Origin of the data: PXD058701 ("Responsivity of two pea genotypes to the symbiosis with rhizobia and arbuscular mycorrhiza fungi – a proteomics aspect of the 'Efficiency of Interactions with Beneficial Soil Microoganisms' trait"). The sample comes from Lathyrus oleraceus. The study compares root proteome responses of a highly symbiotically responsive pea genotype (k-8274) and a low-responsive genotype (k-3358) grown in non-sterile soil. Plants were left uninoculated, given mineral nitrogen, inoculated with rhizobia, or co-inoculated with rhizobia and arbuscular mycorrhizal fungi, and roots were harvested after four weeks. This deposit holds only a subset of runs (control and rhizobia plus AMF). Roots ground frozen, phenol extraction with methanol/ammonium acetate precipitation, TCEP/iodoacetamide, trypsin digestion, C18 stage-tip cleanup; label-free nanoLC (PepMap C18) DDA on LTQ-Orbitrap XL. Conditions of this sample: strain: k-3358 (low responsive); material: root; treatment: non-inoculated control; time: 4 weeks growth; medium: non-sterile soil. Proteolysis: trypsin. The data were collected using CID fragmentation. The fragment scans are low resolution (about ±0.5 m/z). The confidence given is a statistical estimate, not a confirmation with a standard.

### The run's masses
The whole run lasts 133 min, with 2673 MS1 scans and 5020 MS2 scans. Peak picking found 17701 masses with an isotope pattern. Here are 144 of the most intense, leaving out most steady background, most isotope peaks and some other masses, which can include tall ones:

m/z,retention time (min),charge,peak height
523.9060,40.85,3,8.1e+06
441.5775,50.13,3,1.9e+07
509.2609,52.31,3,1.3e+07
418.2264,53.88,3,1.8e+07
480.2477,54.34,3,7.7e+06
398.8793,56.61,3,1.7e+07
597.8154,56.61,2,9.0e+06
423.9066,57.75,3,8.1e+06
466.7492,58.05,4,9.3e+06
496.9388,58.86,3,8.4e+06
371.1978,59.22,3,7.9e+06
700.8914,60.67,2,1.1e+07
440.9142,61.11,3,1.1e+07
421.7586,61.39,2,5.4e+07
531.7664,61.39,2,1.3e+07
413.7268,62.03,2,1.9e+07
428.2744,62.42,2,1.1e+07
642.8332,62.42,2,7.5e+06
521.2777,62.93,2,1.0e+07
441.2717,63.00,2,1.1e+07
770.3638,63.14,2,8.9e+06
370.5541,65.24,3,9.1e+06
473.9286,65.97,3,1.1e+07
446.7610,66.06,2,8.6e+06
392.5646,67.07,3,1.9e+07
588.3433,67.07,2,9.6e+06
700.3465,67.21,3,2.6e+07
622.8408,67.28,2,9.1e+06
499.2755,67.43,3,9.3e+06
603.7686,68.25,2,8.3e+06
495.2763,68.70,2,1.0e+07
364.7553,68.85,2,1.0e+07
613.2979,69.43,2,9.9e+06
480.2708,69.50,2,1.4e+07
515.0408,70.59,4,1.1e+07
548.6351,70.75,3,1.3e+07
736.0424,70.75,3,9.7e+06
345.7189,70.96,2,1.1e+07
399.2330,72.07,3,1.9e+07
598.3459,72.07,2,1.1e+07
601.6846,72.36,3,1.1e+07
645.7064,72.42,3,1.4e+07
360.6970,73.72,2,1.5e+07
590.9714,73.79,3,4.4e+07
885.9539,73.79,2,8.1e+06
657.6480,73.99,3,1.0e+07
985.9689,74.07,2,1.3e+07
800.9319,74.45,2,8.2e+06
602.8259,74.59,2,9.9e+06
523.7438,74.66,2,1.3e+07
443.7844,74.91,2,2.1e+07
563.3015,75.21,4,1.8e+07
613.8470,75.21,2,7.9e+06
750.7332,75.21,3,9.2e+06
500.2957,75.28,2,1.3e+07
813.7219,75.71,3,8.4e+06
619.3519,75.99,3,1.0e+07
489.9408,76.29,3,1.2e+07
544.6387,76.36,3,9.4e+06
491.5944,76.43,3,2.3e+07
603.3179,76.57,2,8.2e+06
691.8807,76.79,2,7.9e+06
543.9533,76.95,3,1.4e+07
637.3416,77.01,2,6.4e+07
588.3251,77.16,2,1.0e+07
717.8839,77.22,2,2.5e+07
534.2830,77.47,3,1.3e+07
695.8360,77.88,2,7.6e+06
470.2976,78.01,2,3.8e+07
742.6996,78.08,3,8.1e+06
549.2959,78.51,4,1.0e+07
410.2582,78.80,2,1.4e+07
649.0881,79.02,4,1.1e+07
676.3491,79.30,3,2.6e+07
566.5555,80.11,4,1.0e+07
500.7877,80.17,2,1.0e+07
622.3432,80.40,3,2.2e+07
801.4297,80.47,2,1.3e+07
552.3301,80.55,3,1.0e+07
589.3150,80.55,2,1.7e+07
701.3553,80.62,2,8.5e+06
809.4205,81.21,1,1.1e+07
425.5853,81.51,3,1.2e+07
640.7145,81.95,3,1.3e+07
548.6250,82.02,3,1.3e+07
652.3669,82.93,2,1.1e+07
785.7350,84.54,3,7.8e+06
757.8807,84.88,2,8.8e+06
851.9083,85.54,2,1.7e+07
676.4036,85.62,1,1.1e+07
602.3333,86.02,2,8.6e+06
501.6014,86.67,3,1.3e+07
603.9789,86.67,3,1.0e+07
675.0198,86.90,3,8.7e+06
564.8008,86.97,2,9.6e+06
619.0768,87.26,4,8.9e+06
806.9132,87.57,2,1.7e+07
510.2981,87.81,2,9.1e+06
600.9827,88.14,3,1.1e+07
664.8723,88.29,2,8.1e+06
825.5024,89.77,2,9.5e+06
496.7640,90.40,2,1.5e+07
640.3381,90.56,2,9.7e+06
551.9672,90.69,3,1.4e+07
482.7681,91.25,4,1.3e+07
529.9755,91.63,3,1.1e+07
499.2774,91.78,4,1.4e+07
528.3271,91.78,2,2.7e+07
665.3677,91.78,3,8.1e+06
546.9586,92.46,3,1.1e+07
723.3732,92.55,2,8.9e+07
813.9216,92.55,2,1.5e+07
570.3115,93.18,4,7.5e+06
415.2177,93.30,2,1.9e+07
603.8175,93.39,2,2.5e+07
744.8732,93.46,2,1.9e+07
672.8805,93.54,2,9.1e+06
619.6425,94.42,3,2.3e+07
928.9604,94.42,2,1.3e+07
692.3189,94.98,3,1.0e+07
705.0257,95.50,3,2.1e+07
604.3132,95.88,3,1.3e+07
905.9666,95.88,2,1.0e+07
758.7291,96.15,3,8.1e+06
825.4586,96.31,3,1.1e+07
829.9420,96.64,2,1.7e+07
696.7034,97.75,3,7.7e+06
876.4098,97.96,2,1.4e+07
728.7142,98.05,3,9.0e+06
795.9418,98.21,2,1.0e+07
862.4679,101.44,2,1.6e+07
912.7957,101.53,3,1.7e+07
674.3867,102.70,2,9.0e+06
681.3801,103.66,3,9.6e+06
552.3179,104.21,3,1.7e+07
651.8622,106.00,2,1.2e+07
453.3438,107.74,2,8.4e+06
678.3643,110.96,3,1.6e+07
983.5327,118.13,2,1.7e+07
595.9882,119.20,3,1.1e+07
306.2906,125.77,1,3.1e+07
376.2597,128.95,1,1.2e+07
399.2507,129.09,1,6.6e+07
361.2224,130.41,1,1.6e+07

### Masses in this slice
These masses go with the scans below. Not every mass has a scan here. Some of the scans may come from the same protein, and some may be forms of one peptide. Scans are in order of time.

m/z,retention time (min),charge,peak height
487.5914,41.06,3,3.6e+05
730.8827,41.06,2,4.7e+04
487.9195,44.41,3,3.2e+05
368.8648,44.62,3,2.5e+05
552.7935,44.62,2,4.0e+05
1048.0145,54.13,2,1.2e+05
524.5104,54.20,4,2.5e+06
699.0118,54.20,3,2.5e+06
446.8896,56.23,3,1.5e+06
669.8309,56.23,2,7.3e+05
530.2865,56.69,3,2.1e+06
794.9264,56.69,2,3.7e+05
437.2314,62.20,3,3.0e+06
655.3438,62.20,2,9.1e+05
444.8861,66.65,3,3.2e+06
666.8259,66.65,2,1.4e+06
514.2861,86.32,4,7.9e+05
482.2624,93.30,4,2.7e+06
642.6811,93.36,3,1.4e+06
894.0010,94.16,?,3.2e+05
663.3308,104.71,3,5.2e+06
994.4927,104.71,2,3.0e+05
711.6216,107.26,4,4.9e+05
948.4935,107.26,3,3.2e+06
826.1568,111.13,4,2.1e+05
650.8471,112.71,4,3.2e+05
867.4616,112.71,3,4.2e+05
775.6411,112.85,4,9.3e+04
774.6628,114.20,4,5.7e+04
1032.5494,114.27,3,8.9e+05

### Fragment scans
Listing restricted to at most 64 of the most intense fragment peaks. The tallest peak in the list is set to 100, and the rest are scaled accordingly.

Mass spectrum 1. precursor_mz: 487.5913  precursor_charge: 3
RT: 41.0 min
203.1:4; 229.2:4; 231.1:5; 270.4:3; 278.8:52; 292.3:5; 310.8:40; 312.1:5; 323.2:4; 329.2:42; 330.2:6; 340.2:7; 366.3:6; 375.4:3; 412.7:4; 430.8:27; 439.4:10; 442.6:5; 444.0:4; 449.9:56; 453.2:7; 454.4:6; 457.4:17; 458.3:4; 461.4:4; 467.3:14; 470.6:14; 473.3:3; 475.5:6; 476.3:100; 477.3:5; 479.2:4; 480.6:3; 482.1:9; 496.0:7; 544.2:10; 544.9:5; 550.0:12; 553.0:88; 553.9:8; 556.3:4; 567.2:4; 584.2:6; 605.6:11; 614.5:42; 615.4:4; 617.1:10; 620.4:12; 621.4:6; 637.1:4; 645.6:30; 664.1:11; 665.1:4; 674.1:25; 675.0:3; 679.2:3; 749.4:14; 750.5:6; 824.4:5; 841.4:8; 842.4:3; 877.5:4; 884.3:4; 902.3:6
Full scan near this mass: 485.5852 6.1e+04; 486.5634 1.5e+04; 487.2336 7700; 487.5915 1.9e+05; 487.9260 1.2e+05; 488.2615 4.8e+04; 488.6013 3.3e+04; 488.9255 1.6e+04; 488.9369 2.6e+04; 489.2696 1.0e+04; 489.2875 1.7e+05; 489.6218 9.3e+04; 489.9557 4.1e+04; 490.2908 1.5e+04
Assignments: y5++ 310.8 | y3 329.2 | b4-NH3 340.2 | y6++ 375.4 | y7++ 439.4 | y12+++ 449.9 | b5-H2O 453.2 | y4 457.4 | y4 iso1 458.3 | y9++ 553.0 | y10++ 617.1 | y5 620.4 | y5 iso1 621.4 | y11++ 645.6 | y12++ 674.1 | y6 749.4 | y6 iso1 750.5 | b8 841.4 | b8 iso1 842.4 | y7 877.5
Peptide candidates: {"NGGKNIQEYKGPR": "near certain"}
Source protein: Protein disulfide-isomerase (KIW84_052612, A0A9D4WP68)

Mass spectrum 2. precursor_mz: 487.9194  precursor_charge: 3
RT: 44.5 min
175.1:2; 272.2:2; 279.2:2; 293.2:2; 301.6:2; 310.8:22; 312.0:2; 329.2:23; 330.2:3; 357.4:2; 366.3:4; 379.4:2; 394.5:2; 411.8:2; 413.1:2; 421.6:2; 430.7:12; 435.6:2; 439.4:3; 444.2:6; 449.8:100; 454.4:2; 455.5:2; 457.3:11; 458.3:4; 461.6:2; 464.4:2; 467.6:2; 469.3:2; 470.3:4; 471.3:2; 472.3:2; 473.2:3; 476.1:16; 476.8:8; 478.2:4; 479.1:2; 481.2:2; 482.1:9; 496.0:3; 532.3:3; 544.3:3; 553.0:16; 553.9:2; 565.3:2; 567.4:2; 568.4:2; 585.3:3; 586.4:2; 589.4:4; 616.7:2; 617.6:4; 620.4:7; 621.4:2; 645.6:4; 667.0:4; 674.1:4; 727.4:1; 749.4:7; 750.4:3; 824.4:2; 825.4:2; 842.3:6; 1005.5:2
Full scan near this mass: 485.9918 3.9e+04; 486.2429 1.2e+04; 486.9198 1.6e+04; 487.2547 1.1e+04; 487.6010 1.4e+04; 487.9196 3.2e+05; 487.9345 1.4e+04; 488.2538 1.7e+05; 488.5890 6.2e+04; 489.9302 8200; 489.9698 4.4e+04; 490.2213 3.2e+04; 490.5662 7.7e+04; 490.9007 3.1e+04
Against scan 1, this peptide measures about 0.98 Da heavier. Shared peaks include that scan's y4, y5, y5++, y6, y9++, y11++, y12++ and y12+++.
Assignments: y5++ 310.8 | y3 329.2 | b7++ 357.4 | y12+++ 449.8 | y4 457.3 | y4 iso1 458.3 | p-H2O+++ 482.1 | y8++ 496.0 | y9++ 553.0 | b6 585.3 | y5 620.4 | y5 iso1 621.4 | y11++ 645.6 | y12++ 674.1 | y6 749.4 | y6 iso1 750.4 | b8-H2O 824.4 | b8-NH3 825.4 | b8 842.3 | b9 1005.5
Peptide candidates: {"N[Deamidated]GGKNIQEYKGPR": "very likely", "NGGKN[Deamidated]IQEYKGPR": "long shot"}
Too few site-determining ions to place the modification firmly.
Source protein: Protein disulfide-isomerase (KIW84_052612, A0A9D4WP68)

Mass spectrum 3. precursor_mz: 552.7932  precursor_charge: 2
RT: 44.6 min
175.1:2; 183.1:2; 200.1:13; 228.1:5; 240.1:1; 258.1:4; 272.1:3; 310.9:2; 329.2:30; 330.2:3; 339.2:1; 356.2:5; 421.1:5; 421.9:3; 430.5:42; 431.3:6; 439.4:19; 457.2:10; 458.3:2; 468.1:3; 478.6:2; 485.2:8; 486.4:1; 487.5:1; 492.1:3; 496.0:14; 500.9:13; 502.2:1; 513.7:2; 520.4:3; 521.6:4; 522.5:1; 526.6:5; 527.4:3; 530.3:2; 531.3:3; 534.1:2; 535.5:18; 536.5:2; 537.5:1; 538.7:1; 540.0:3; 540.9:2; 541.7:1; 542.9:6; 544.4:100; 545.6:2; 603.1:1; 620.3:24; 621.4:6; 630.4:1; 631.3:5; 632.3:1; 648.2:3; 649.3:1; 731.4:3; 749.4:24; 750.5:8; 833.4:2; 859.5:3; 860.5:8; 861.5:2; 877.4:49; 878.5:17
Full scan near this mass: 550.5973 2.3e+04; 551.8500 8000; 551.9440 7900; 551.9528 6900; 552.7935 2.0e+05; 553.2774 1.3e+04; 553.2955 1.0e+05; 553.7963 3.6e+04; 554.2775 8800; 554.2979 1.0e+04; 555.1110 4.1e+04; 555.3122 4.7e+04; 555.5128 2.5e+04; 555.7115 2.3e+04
Compared with scan 1, the neutral mass is about 356.18 Da lighter. Shared peaks include that scan's y3, y4, y5, y5++, y6, y7 and y7++. Moved by the same mass, divided by the ion's charge: that scan's b8 to 485.2 (b4 here), y12++ to 496.0 (y8++ here).
Assignments: y1 175.1 | a2 200.1 | b2 228.1 | y2 272.1 | y5++ 310.9 | y3 329.2 | b3 356.2 | y7++ 439.4 | y4 457.2 | y4 iso1 458.3 | b4-NH3 468.1 | b4 485.2 | b4 iso1 486.4 | y8++ 496.0 | y5 620.3 | y5 iso1 621.4 | b5-NH3 631.3 | b5-NH3 iso1 632.3 | b5 648.2 | b5 iso1 649.3 | y6-H2O 731.4 | y6 749.4 | y6 iso1 750.5 | b7 833.4 | y7-H2O 859.5 | y7-NH3 860.5 | y7-NH3 iso1 861.5 | y7 877.4 | y7 iso1 878.5
Peptide candidates: {"NIQEYKGPR": "near certain"}
Source protein: Protein disulfide-isomerase (KIW84_052612, A0A9D4WP68)

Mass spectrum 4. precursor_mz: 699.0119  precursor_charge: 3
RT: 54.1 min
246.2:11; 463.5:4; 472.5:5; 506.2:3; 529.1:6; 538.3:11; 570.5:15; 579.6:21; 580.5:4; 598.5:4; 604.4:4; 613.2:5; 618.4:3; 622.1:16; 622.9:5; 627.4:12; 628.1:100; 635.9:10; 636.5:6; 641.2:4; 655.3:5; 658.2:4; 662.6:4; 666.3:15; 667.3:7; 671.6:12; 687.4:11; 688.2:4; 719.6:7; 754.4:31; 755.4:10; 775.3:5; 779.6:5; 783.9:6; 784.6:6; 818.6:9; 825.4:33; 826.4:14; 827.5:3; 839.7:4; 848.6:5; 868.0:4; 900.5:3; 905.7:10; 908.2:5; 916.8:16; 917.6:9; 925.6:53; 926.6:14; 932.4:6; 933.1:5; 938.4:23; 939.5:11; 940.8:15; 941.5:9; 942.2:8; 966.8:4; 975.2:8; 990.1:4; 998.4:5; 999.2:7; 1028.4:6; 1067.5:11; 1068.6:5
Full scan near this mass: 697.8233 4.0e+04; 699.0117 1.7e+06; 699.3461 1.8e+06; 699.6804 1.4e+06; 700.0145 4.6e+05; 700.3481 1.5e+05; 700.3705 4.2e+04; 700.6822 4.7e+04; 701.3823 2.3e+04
Assignments: y2 246.2 | y4 538.3 | b10++ 579.6 | y16+++ 628.1 | b11++ 635.9 | b6-NH3 641.2 | y11++ 655.3 | b6 658.2 | y17+++ 666.3 | b12++ 671.6 | y6 754.4 | y6 iso1 755.4 | b14++ 779.6 | y13++ 783.9 | y7 825.4 | y7 iso1 826.4 | y14++ 848.6 | b8 900.5 | y15++ 905.7 | b16++ 925.6 | y8 938.4 | y8 iso1 939.5 | y16++ 940.8 | b17++ 975.2 | y17++ 998.4 | y9 1067.5 | y9 iso1 1068.6
Peptide candidates: {"VDANEEKNKELASEYEVK": "near certain"}
Source protein: Protein disulfide-isomerase (KIW84_052612, A0A9D4WP68)

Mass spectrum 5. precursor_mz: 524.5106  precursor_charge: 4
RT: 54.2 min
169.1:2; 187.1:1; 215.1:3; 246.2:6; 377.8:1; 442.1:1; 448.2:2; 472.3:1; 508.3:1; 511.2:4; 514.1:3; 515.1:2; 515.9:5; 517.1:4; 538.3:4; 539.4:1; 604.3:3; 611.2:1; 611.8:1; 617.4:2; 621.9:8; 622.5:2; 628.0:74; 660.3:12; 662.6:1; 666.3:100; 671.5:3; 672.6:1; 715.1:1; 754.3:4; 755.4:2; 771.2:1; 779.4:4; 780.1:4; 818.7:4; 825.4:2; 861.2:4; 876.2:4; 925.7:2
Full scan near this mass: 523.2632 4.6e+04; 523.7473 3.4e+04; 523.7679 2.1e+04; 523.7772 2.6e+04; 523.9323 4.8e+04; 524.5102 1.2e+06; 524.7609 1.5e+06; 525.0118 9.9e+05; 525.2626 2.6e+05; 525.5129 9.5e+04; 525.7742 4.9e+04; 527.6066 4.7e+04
The same neutral mass as scan 4, in a different charge state and at about the same time. Shared peaks include scan 4's b12++, b14++, y2, y4, y6, y7, y16+++ and y17+++.
Assignments: b2 215.1 | y2 246.2 | b5-H2O 511.2 | y4 538.3 | y4 iso1 539.4 | y16-H2O+++ 621.9 | y16+++ 628.0 | y17-H2O+++ or y17-NH3+++ 660.3 | y17+++ 666.3 | b12++ 671.5 | y6 754.3 | y6 iso1 755.4 | b14++ 779.4 | y7 825.4 | b15++ 861.2
Peptide candidates: {"VDANEEKNKELASEYEVK": "near certain"}
Source protein: Protein disulfide-isomerase (KIW84_052612, A0A9D4WP68)

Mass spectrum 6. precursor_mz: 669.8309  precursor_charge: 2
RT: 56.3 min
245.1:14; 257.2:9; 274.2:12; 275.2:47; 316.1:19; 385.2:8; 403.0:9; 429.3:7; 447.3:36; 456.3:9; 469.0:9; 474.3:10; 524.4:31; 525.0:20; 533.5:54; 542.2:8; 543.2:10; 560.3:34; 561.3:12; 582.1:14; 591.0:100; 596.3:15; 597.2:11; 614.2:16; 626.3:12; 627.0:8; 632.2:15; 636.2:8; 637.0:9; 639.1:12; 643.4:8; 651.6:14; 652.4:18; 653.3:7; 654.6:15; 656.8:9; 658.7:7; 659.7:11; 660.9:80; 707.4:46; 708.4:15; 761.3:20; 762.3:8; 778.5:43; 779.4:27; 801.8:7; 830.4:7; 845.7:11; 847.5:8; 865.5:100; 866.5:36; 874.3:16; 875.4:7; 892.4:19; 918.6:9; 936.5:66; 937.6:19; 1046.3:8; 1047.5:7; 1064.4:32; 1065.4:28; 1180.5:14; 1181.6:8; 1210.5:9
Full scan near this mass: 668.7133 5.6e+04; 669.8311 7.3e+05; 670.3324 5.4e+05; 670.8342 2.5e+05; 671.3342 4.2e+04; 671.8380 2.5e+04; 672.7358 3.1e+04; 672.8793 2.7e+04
Assignments: y2-H2O 257.2 | b3 274.2 | y2 275.2 | b4-H2O 385.2 | b4 403.0 | y4-H2O 429.3 | y4 447.3 | y9++ 469.0 | b5 474.3 | y10++ 533.5 | y5-H2O 542.2 | b6-H2O 543.2 | y5 560.3 | y5 iso1 561.3 | y11++ 591.0 | b7-H2O 614.2 | y12++ 626.3 | b7 632.2 | p-H2O++ 660.9 | y6 707.4 | y6 iso1 708.4 | b8-H2O 761.3 | b8-H2O iso1 762.3 | y7 778.5 | y8-H2O 847.5 | y8 865.5 | y8 iso1 866.5 | b9-H2O 874.3 | b9 892.4 | y9 936.5 | y9 iso1 937.6 | b11-H2O 1046.3 | b11 1064.4 | b11 iso1 1065.4 | y11 1180.5 | y11 iso1 1181.6
Peptide candidates: {"SADEASAFIGDKK": "near certain"}
Source protein: Protein disulfide-isomerase (KIW84_052612, A0A9D4WP68)

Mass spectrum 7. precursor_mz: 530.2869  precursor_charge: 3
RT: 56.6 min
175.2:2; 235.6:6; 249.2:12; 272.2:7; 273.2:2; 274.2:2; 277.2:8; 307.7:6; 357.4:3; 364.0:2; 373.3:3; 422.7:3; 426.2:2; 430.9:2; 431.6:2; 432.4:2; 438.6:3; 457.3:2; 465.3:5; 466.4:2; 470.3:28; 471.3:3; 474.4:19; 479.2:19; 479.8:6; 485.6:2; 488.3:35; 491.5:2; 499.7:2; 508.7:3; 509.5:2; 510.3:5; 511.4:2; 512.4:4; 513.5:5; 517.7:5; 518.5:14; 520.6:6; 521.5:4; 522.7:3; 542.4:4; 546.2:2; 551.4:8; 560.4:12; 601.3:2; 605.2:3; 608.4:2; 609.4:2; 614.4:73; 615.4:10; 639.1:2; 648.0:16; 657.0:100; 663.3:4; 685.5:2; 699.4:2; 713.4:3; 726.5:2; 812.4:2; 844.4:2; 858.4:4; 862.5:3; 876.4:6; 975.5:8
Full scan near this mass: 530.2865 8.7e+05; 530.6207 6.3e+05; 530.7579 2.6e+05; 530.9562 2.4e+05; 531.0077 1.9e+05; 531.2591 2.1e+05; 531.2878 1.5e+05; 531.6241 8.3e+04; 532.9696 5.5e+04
Assignments: y4++ 235.6 | a2 249.2 | b2 277.2 | y6++ 307.7 | y7++ 357.4 | y3 373.3 | y4 470.3 | y4 iso1 471.3 | b9-H2O++ 479.2 | b9++ 488.3 | y5-NH3 510.3 | y5-NH3 iso1 511.4 | b11-H2O++ 551.4 | b11++ 560.4 | y6 614.4 | y6 iso1 615.4 | y13-H2O++ 648.0 | y13++ 657.0 | b8-H2O 858.4 | b8 876.4 | b9 975.5
Peptide candidates: {"YLPRGDSSVSGPVVR": "near certain"}
Source protein: Protein disulfide-isomerase (KIW84_052612, A0A9D4WP68)

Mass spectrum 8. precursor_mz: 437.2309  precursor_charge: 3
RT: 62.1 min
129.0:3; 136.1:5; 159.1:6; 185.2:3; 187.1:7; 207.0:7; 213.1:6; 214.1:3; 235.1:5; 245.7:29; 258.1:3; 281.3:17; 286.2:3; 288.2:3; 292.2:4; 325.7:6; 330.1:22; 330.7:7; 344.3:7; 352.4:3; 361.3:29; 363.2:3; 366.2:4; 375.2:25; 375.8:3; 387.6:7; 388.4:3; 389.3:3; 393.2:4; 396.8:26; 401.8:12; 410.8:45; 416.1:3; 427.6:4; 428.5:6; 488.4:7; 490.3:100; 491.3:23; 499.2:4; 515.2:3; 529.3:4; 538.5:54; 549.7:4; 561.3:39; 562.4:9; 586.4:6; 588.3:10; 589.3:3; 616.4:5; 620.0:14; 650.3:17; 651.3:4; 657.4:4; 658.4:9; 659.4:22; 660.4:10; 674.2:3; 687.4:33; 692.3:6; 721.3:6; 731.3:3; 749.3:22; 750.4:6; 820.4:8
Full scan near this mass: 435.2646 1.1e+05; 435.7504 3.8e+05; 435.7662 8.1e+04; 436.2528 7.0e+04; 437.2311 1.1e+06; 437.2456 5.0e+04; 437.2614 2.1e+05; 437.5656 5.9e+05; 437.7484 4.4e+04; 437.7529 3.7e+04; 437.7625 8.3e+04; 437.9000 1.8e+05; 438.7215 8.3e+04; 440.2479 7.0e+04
Assignments: Imm-Y 136.1 | b2 235.1 | y4++ 245.7 | y5++ 281.3 | b6++ 325.7 | y6++ 330.7 | b3 363.2 | b7++ or y3-H2O 375.2 | y3 393.2 | b8-H2O++ 401.8 | b8++ 410.8 | y4 490.3 | y4 iso1 491.3 | y10++ 538.5 | y5 561.3 | y5 iso1 562.4 | y11++ 620.0 | b6 650.3 | b6 iso1 651.3 | b7-H2O 731.3 | b7 749.3 | b7 iso1 750.4 | b8 820.4
Peptide candidates: {"AYKDGDVAPFVK": "near certain"}
Source protein: Protein disulfide-isomerase (KIW84_052612, A0A9D4WP68)

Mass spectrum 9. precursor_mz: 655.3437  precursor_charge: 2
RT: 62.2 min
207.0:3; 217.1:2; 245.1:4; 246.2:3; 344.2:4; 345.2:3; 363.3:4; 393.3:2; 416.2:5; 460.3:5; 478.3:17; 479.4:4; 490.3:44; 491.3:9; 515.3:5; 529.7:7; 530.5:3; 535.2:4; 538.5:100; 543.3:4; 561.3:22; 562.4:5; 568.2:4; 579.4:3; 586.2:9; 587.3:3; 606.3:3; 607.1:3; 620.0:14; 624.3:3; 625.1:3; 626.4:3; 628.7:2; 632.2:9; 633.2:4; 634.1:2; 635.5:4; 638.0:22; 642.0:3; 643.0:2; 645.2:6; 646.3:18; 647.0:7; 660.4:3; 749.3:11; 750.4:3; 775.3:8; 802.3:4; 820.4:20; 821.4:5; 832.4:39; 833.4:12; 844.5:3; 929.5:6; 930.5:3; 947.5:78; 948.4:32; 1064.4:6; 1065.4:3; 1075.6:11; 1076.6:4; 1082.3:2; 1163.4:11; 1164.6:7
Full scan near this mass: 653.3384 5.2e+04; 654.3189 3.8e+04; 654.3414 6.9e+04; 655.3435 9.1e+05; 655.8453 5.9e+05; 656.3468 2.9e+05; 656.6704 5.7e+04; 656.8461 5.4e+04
Same neutral mass as scan 8, at another charge and at about the same time. Recurring here: scan 8's b3, b7, b8, y3, y4, y5, y10++ and y11++.
Assignments: a2 207.0 | b2-H2O 217.1 | y2 246.2 | b3 363.3 | y3 393.3 | b4-H2O 460.3 | b4 478.3 | b4 iso1 479.4 | y4 490.3 | y4 iso1 491.3 | b5 535.2 | y10++ 538.5 | y5-H2O 543.3 | y5 561.3 | y5 iso1 562.4 | y11++ 620.0 | b6-H2O 632.2 | p-H2O++ 646.3 | y6 660.4 | b7 749.3 | b7 iso1 750.4 | y7 775.3 | b8-H2O 802.3 | b8 820.4 | b8 iso1 821.4 | y8 832.4 | y8 iso1 833.4 | y9-H2O 929.5 | y9 947.5 | y9 iso1 948.4 | b10 1064.4 | b10 iso1 1065.4 | y10 1075.6 | y10 iso1 1076.6 | b11 1163.4 | b11 iso1 1164.6
Peptide candidates: {"AYKDGDVAPFVK": "near certain"}
Source protein: Protein disulfide-isomerase (KIW84_052612, A0A9D4WP68)

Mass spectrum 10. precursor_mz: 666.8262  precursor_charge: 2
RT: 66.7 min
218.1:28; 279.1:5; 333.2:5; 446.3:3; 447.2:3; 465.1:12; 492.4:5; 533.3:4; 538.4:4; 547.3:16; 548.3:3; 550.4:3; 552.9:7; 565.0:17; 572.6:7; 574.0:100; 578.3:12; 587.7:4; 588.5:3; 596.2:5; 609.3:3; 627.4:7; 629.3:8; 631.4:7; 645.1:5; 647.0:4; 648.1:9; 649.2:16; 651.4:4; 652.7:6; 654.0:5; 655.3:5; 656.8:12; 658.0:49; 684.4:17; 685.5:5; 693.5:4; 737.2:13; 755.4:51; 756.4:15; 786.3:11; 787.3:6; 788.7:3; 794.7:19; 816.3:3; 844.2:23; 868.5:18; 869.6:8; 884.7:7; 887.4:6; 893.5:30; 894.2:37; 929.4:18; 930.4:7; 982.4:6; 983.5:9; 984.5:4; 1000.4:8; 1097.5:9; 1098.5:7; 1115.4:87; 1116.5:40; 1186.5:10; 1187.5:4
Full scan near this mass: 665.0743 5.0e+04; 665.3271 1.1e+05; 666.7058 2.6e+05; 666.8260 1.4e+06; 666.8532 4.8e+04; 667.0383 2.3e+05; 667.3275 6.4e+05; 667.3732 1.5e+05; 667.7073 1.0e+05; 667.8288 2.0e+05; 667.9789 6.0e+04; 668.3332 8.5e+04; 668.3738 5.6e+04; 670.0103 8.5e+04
Assignments: y2 218.1 | y3 333.2 | y4 446.3 | b4 465.1 | y9++ 492.4 | y5 547.3 | y5 iso1 548.3 | y10++ 574.0 | b5 578.3 | b6 649.2 | p-H2O++ 658.0 | y6 684.4 | y6 iso1 685.5 | y7 755.4 | y7 iso1 756.4 | b7 786.3 | b7 iso1 787.3 | y8 868.5 | y8 iso1 869.6 | b8 887.4 | b9-H2O 982.4 | y9 983.5 | y9 iso1 984.5 | b9 1000.4 | b10-H2O 1097.5 | b10-H2O iso1 1098.5 | b10 1115.4 | b10 iso1 1116.5 | b11 1186.5 | b11 iso1 1187.5
Peptide candidates: {"ADYDIAHTLDAK": "near certain"}
Source protein: Protein disulfide-isomerase (KIW84_052612, A0A9D4WP68)

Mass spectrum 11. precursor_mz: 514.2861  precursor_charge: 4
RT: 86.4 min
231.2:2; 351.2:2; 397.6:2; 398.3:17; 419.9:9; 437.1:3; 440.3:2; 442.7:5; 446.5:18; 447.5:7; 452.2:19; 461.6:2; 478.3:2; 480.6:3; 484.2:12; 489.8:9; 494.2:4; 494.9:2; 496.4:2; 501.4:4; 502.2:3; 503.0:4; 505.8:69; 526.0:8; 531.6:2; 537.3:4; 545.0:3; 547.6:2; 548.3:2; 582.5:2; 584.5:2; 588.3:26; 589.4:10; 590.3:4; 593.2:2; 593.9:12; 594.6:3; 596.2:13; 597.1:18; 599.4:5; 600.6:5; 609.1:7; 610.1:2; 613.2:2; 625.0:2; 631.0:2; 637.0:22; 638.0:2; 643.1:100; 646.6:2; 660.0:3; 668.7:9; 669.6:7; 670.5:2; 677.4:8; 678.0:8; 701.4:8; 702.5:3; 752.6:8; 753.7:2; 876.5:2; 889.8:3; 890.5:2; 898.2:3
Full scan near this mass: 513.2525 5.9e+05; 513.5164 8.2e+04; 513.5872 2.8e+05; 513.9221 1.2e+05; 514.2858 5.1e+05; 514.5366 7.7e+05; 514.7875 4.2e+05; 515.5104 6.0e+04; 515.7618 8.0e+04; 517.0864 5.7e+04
Assignments: y7++ 419.9 | b11+++ 452.2 | b12+++ 489.8 | y5 588.3 | y5 iso1 589.4 | y15+++ 593.9 | y16+++ 643.1 | b11-H2O++ or b11-NH3++ 668.7 | b11++ 677.4 | y6 701.4 | y6 iso1 702.5 | y13++ 752.6
Peptide candidates: {"KFFKPNLEPDHLAAWLK": "near certain"}
Source protein: Protein disulfide-isomerase (KIW84_052612, A0A9D4WP68)

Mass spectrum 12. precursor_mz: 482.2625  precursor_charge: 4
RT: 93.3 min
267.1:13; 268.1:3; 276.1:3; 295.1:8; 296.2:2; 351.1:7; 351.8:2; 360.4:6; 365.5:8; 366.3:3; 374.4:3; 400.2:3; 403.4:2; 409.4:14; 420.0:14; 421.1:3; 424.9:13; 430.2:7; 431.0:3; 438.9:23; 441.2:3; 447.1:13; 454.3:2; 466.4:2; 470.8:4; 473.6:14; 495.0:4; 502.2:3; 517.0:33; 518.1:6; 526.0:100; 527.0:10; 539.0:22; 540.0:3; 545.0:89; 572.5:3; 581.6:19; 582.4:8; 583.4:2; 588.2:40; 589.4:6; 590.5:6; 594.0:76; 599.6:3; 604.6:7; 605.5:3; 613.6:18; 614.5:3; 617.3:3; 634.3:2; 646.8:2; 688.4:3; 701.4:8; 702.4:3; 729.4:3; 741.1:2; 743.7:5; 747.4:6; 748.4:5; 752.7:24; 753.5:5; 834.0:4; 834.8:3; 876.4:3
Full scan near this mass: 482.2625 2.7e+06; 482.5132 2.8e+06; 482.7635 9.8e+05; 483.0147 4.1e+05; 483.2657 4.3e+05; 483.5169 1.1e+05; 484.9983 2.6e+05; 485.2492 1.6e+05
Relative to scan 11, this peptide measures about 128.09 Da lighter. The peaks in common include scan 11's y5, y6, y7++ and y13++. Shifted by that mass, divided by the ion's charge: scan 11's b11++ to 613.6 (b10++ here), b11+++ to 409.4 (b10+++ here), b12+++ to 447.1 (b11+++ here).
Assignments: a2 267.1 | b2 295.1 | b10+++ 409.4 | y7++ 420.0 | b7++ 438.9 | b11+++ 447.1 | y4 517.0 | y4 iso1 518.1 | y9++ 526.0 | b9++ 545.0 | y5 588.2 | y5 iso1 589.4 | b15+++ or y15+++ 594.0 | b10++ 613.6 | b5 634.3 | y6 701.4 | y6 iso1 702.4 | b6 747.4 | y13++ 752.7 | b7 876.4
Peptide candidates: {"FFKPNLEPDHLAAWLK": "near certain"}
Source protein: Protein disulfide-isomerase (KIW84_052612, A0A9D4WP68)

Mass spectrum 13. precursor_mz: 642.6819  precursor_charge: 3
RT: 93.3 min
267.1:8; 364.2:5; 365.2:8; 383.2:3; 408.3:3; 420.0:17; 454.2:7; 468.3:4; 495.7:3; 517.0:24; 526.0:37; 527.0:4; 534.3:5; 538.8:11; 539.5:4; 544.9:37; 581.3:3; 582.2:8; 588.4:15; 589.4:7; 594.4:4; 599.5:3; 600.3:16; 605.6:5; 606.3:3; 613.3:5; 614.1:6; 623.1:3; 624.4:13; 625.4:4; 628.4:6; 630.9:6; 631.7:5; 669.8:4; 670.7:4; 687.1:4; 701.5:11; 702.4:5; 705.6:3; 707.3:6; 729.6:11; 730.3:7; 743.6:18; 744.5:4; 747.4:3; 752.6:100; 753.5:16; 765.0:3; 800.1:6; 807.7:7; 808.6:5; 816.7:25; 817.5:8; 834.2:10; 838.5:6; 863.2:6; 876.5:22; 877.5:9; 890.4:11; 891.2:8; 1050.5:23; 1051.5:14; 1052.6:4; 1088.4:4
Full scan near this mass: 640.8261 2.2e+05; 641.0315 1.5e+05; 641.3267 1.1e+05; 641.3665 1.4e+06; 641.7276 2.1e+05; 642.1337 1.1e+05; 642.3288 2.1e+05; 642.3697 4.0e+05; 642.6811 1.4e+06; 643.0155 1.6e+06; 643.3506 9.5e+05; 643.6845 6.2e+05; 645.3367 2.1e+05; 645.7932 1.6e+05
The same neutral mass as scan 12, at another charge and at about the same time. Shared peaks include scan 12's b7, b9++, b10++, y5, y6, y7++, y9++ and y13++.
Assignments: a2 267.1 | y7++ 420.0 | y9++ 526.0 | b9++ 544.9 | y5 588.4 | y5 iso1 589.4 | b10++ 613.3 | y6 701.5 | y6 iso1 702.4 | y13-H2O++ 743.6 | b6 747.4 | y13++ 752.6 | y14++ 816.7 | b14++ 834.2 | y7 838.5 | b7 876.5 | b7 iso1 877.5 | b15++ or y15++ 890.4 | y9 1050.5 | y9 iso1 1051.5 | b9 1088.4
Peptide candidates: {"FFKPNLEPDHLAAWLK": "near certain"}
Source protein: Protein disulfide-isomerase (KIW84_052612, A0A9D4WP68)

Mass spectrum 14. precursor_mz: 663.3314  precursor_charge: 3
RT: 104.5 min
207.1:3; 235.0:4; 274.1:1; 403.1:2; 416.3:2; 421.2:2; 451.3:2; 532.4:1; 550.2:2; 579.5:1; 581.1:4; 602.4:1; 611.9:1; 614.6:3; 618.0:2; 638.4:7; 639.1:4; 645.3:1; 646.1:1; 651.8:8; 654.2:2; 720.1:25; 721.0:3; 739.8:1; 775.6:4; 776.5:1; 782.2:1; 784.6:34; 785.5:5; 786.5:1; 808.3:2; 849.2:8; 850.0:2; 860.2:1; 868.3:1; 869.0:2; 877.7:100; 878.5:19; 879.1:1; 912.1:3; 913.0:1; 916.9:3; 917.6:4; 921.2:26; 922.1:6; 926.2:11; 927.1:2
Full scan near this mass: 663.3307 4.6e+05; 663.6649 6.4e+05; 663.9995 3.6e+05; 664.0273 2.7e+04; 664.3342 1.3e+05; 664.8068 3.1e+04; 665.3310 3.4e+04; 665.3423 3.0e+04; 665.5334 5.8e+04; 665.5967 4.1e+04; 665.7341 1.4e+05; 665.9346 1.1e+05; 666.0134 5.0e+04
Assignments: a2 207.1 | b2 235.0 | y3 416.3 | b4 421.2 | y10++ 581.1 | y16+++ 614.6 | y11++ 638.4 | y12++ 720.1 | y13++ 784.6 | y14++ 849.2 | y15++ 877.7 | y16-H2O++ 912.1 | y16++ 921.2
Peptide candidates: {"FSGEEYDNFLALADKLR": "near certain"}
Source protein: Protein disulfide-isomerase (KIW84_052612, A0A9D4WP68)

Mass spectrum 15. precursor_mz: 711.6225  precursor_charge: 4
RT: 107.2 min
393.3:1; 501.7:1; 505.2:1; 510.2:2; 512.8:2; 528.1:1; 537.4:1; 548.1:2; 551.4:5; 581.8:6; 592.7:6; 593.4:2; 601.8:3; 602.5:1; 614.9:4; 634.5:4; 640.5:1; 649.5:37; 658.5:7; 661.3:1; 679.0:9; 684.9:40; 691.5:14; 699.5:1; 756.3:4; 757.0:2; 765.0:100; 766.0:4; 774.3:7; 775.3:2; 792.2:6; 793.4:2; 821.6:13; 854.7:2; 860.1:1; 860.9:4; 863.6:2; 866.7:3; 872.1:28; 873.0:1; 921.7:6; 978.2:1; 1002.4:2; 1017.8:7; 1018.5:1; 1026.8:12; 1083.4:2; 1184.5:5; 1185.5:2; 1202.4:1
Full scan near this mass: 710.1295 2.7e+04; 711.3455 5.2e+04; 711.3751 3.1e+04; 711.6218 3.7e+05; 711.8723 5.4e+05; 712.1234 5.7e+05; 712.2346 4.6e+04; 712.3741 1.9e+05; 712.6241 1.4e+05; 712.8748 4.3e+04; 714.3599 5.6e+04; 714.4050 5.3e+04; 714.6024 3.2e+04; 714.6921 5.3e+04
Assignments: y9++ 512.8 | y15+++ 581.8 | b12-H2O++ 649.5 | b12++ 658.5 | b6 679.0 | y18+++ 684.9 | y12++ 691.5 | y13++ 765.0 | b7-H2O 774.3 | b7-H2O iso1 775.3 | b7 792.2 | b7 iso1 793.4 | y14++ 821.6 | y15++ 872.1 | y16++ 921.7 | y18++ 1026.8 | b11-H2O 1184.5 | b11-H2O iso1 1185.5
Peptide candidates: {"FVEESSIPLVTIFNNEPSNHPFVVK": "near certain"}
Source protein: Protein disulfide-isomerase (KIW84_052612, A0A9D4WP68)

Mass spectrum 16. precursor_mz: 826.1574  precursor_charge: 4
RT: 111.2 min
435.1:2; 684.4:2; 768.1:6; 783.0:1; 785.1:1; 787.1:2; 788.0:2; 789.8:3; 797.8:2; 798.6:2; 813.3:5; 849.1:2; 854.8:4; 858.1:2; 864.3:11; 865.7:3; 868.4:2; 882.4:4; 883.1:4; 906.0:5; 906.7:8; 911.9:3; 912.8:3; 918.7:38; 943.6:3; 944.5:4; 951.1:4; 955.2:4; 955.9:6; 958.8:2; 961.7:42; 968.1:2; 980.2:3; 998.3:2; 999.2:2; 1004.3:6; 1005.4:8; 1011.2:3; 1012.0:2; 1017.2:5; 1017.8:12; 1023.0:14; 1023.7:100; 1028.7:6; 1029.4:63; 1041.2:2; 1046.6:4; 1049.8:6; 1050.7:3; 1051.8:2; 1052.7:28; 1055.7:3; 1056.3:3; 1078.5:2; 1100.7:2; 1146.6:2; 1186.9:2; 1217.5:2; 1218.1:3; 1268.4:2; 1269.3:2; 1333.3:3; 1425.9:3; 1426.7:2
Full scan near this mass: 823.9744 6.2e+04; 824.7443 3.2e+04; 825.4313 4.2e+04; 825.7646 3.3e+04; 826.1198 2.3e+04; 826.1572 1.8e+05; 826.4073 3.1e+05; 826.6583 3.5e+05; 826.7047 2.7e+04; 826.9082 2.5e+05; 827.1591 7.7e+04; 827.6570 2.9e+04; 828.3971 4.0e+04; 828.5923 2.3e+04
Assignments: y23+++ 864.3 | y15++ 865.7 | y8 868.4 | b27-H2O+++ 1023.0 | b28+++ 1052.7
Peptide candidates: {"FSGEEYDNFLALADKLRADYDIAHTLDAK": "near certain"}
Source protein: Protein disulfide-isomerase (KIW84_052612, A0A9D4WP68)

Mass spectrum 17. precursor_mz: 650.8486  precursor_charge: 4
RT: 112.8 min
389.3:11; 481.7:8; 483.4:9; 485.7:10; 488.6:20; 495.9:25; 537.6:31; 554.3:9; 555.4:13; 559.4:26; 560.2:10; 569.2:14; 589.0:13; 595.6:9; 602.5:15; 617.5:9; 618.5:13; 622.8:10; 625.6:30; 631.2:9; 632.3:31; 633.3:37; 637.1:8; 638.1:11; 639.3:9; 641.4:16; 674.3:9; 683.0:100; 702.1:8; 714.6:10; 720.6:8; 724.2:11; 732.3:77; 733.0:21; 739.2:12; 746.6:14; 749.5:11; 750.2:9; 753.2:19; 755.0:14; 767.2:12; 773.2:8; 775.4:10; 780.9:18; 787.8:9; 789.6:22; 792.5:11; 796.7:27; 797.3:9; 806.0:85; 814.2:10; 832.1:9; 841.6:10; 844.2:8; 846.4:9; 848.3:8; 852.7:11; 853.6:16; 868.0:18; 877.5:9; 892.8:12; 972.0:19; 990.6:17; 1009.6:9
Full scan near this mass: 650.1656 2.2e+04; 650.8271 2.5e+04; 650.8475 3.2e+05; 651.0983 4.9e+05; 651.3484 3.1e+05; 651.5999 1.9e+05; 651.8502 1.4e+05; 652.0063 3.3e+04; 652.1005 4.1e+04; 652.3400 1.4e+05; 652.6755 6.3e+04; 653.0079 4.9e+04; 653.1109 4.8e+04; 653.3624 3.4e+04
Assignments: b3 389.3 | b8++ 495.9 | y14+++ 537.6 | y5 559.4 | y11++ 625.6 | b5 633.3 | y12++ 683.0 | y13++ 732.3 | y14++ 806.0 | b14++ 841.6 | b7 877.5 | b16++ 972.0 | b8 990.6
Peptide candidates: {"LFKPFDELFVDSKDFNVEALVK": "near certain"}
Source protein: Protein disulfide-isomerase (KIW84_052612, A0A9D4WP68)

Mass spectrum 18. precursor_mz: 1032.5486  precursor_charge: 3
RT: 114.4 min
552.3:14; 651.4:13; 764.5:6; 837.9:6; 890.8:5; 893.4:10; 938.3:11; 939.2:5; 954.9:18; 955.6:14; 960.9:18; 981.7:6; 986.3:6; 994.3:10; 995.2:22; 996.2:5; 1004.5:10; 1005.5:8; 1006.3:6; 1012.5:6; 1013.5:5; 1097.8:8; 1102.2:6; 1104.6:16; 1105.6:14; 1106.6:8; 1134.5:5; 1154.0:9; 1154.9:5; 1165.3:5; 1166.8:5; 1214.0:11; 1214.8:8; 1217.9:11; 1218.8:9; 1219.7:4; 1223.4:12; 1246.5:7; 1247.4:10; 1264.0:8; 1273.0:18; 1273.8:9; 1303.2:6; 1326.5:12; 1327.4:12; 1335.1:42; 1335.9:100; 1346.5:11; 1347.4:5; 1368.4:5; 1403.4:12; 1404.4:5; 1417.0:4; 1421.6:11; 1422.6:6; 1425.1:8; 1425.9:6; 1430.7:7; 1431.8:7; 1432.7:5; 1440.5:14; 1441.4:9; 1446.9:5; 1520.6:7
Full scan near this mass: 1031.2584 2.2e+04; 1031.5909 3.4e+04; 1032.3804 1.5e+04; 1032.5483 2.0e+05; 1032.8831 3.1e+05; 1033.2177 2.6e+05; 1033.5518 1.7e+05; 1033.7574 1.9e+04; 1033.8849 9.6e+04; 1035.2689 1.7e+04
Assignments: y5 552.3 | y6 651.4 | y7 764.5 | b16++ 837.9 | y8 893.4 | y27+++ 960.9 | b19++ 981.7 | y9-NH3 1004.5 | y9-NH3 iso1 1005.5 | b21++ 1102.2 | y10 1134.5 | b22++ 1166.8 | b23++ 1223.4 | b24++ 1273.0 | y25++ 1335.1 | b25++ 1346.5 | b26++ 1403.4 | y13 1421.6 | y13 iso1 1422.6 | y27++ 1440.5 | b27++ 1446.9
Peptide candidates: {"SEPIPATNNEPVKVVVGETLQEIVFNSGK": "very likely"}
Source protein: Protein disulfide-isomerase (KIW84_052612, A0A9D4WP68)

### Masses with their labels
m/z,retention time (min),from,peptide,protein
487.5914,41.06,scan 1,NGGKNIQEYKGPR,Protein disulfide-isomerase (A0A9D4WP68)
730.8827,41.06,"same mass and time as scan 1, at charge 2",NGGKNIQEYKGPR,Protein disulfide-isomerase (A0A9D4WP68)
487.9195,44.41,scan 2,N[Deamidated]GGKNIQEYKGPR (site uncertain),Protein disulfide-isomerase (A0A9D4WP68)
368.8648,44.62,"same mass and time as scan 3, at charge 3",NIQEYKGPR,Protein disulfide-isomerase (A0A9D4WP68)
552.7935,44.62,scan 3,NIQEYKGPR,Protein disulfide-isomerase (A0A9D4WP68)
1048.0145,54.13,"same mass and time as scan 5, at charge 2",VDANEEKNKELASEYEVK,Protein disulfide-isomerase (A0A9D4WP68)
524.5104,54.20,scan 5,VDANEEKNKELASEYEVK,Protein disulfide-isomerase (A0A9D4WP68)
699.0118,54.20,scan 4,VDANEEKNKELASEYEVK,Protein disulfide-isomerase (A0A9D4WP68)
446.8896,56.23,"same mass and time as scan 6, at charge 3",SADEASAFIGDKK,Protein disulfide-isomerase (A0A9D4WP68)
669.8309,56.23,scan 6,SADEASAFIGDKK,Protein disulfide-isomerase (A0A9D4WP68)
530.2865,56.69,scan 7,YLPRGDSSVSGPVVR,Protein disulfide-isomerase (A0A9D4WP68)
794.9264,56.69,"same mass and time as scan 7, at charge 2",YLPRGDSSVSGPVVR,Protein disulfide-isomerase (A0A9D4WP68)
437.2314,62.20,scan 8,AYKDGDVAPFVK,Protein disulfide-isomerase (A0A9D4WP68)
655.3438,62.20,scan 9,AYKDGDVAPFVK,Protein disulfide-isomerase (A0A9D4WP68)
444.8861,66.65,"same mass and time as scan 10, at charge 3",ADYDIAHTLDAK,Protein disulfide-isomerase (A0A9D4WP68)
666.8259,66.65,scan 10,ADYDIAHTLDAK,Protein disulfide-isomerase (A0A9D4WP68)
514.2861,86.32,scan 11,KFFKPNLEPDHLAAWLK,Protein disulfide-isomerase (A0A9D4WP68)
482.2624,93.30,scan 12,FFKPNLEPDHLAAWLK,Protein disulfide-isomerase (A0A9D4WP68)
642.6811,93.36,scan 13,FFKPNLEPDHLAAWLK,Protein disulfide-isomerase (A0A9D4WP68)
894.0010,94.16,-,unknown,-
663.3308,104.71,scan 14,FSGEEYDNFLALADKLR,Protein disulfide-isomerase (A0A9D4WP68)
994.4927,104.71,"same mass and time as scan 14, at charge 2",FSGEEYDNFLALADKLR,Protein disulfide-isomerase (A0A9D4WP68)
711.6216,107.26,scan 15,FVEESSIPLVTIFNNEPSNHPFVVK,Protein disulfide-isomerase (A0A9D4WP68)
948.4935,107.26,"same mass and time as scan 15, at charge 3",FVEESSIPLVTIFNNEPSNHPFVVK,Protein disulfide-isomerase (A0A9D4WP68)
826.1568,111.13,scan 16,FSGEEYDNFLALADKLRADYDIAHTLDAK,Protein disulfide-isomerase (A0A9D4WP68)
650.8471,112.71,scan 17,LFKPFDELFVDSKDFNVEALVK,Protein disulfide-isomerase (A0A9D4WP68)
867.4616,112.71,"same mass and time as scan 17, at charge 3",LFKPFDELFVDSKDFNVEALVK,Protein disulfide-isomerase (A0A9D4WP68)
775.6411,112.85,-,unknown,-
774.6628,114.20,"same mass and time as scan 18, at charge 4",SEPIPATNNEPVKVVVGETLQEIVFNSGK,Protein disulfide-isomerase (A0A9D4WP68)
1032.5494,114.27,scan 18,SEPIPATNNEPVKVVVGETLQEIVFNSGK,Protein disulfide-isomerase (A0A9D4WP68)

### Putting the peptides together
- Scans 1, 2, 3, 4, 5, 6, 7, 8, 9, 10, 11, 12, 13, 14, 15, 16, 17 and 18: 14 peptides of Protein disulfide-isomerase (KIW84_052612, A0A9D4WP68). These scans cover residues 89-106, 116-128, 150-162, 172-262 and 337-394 of its 510 residues.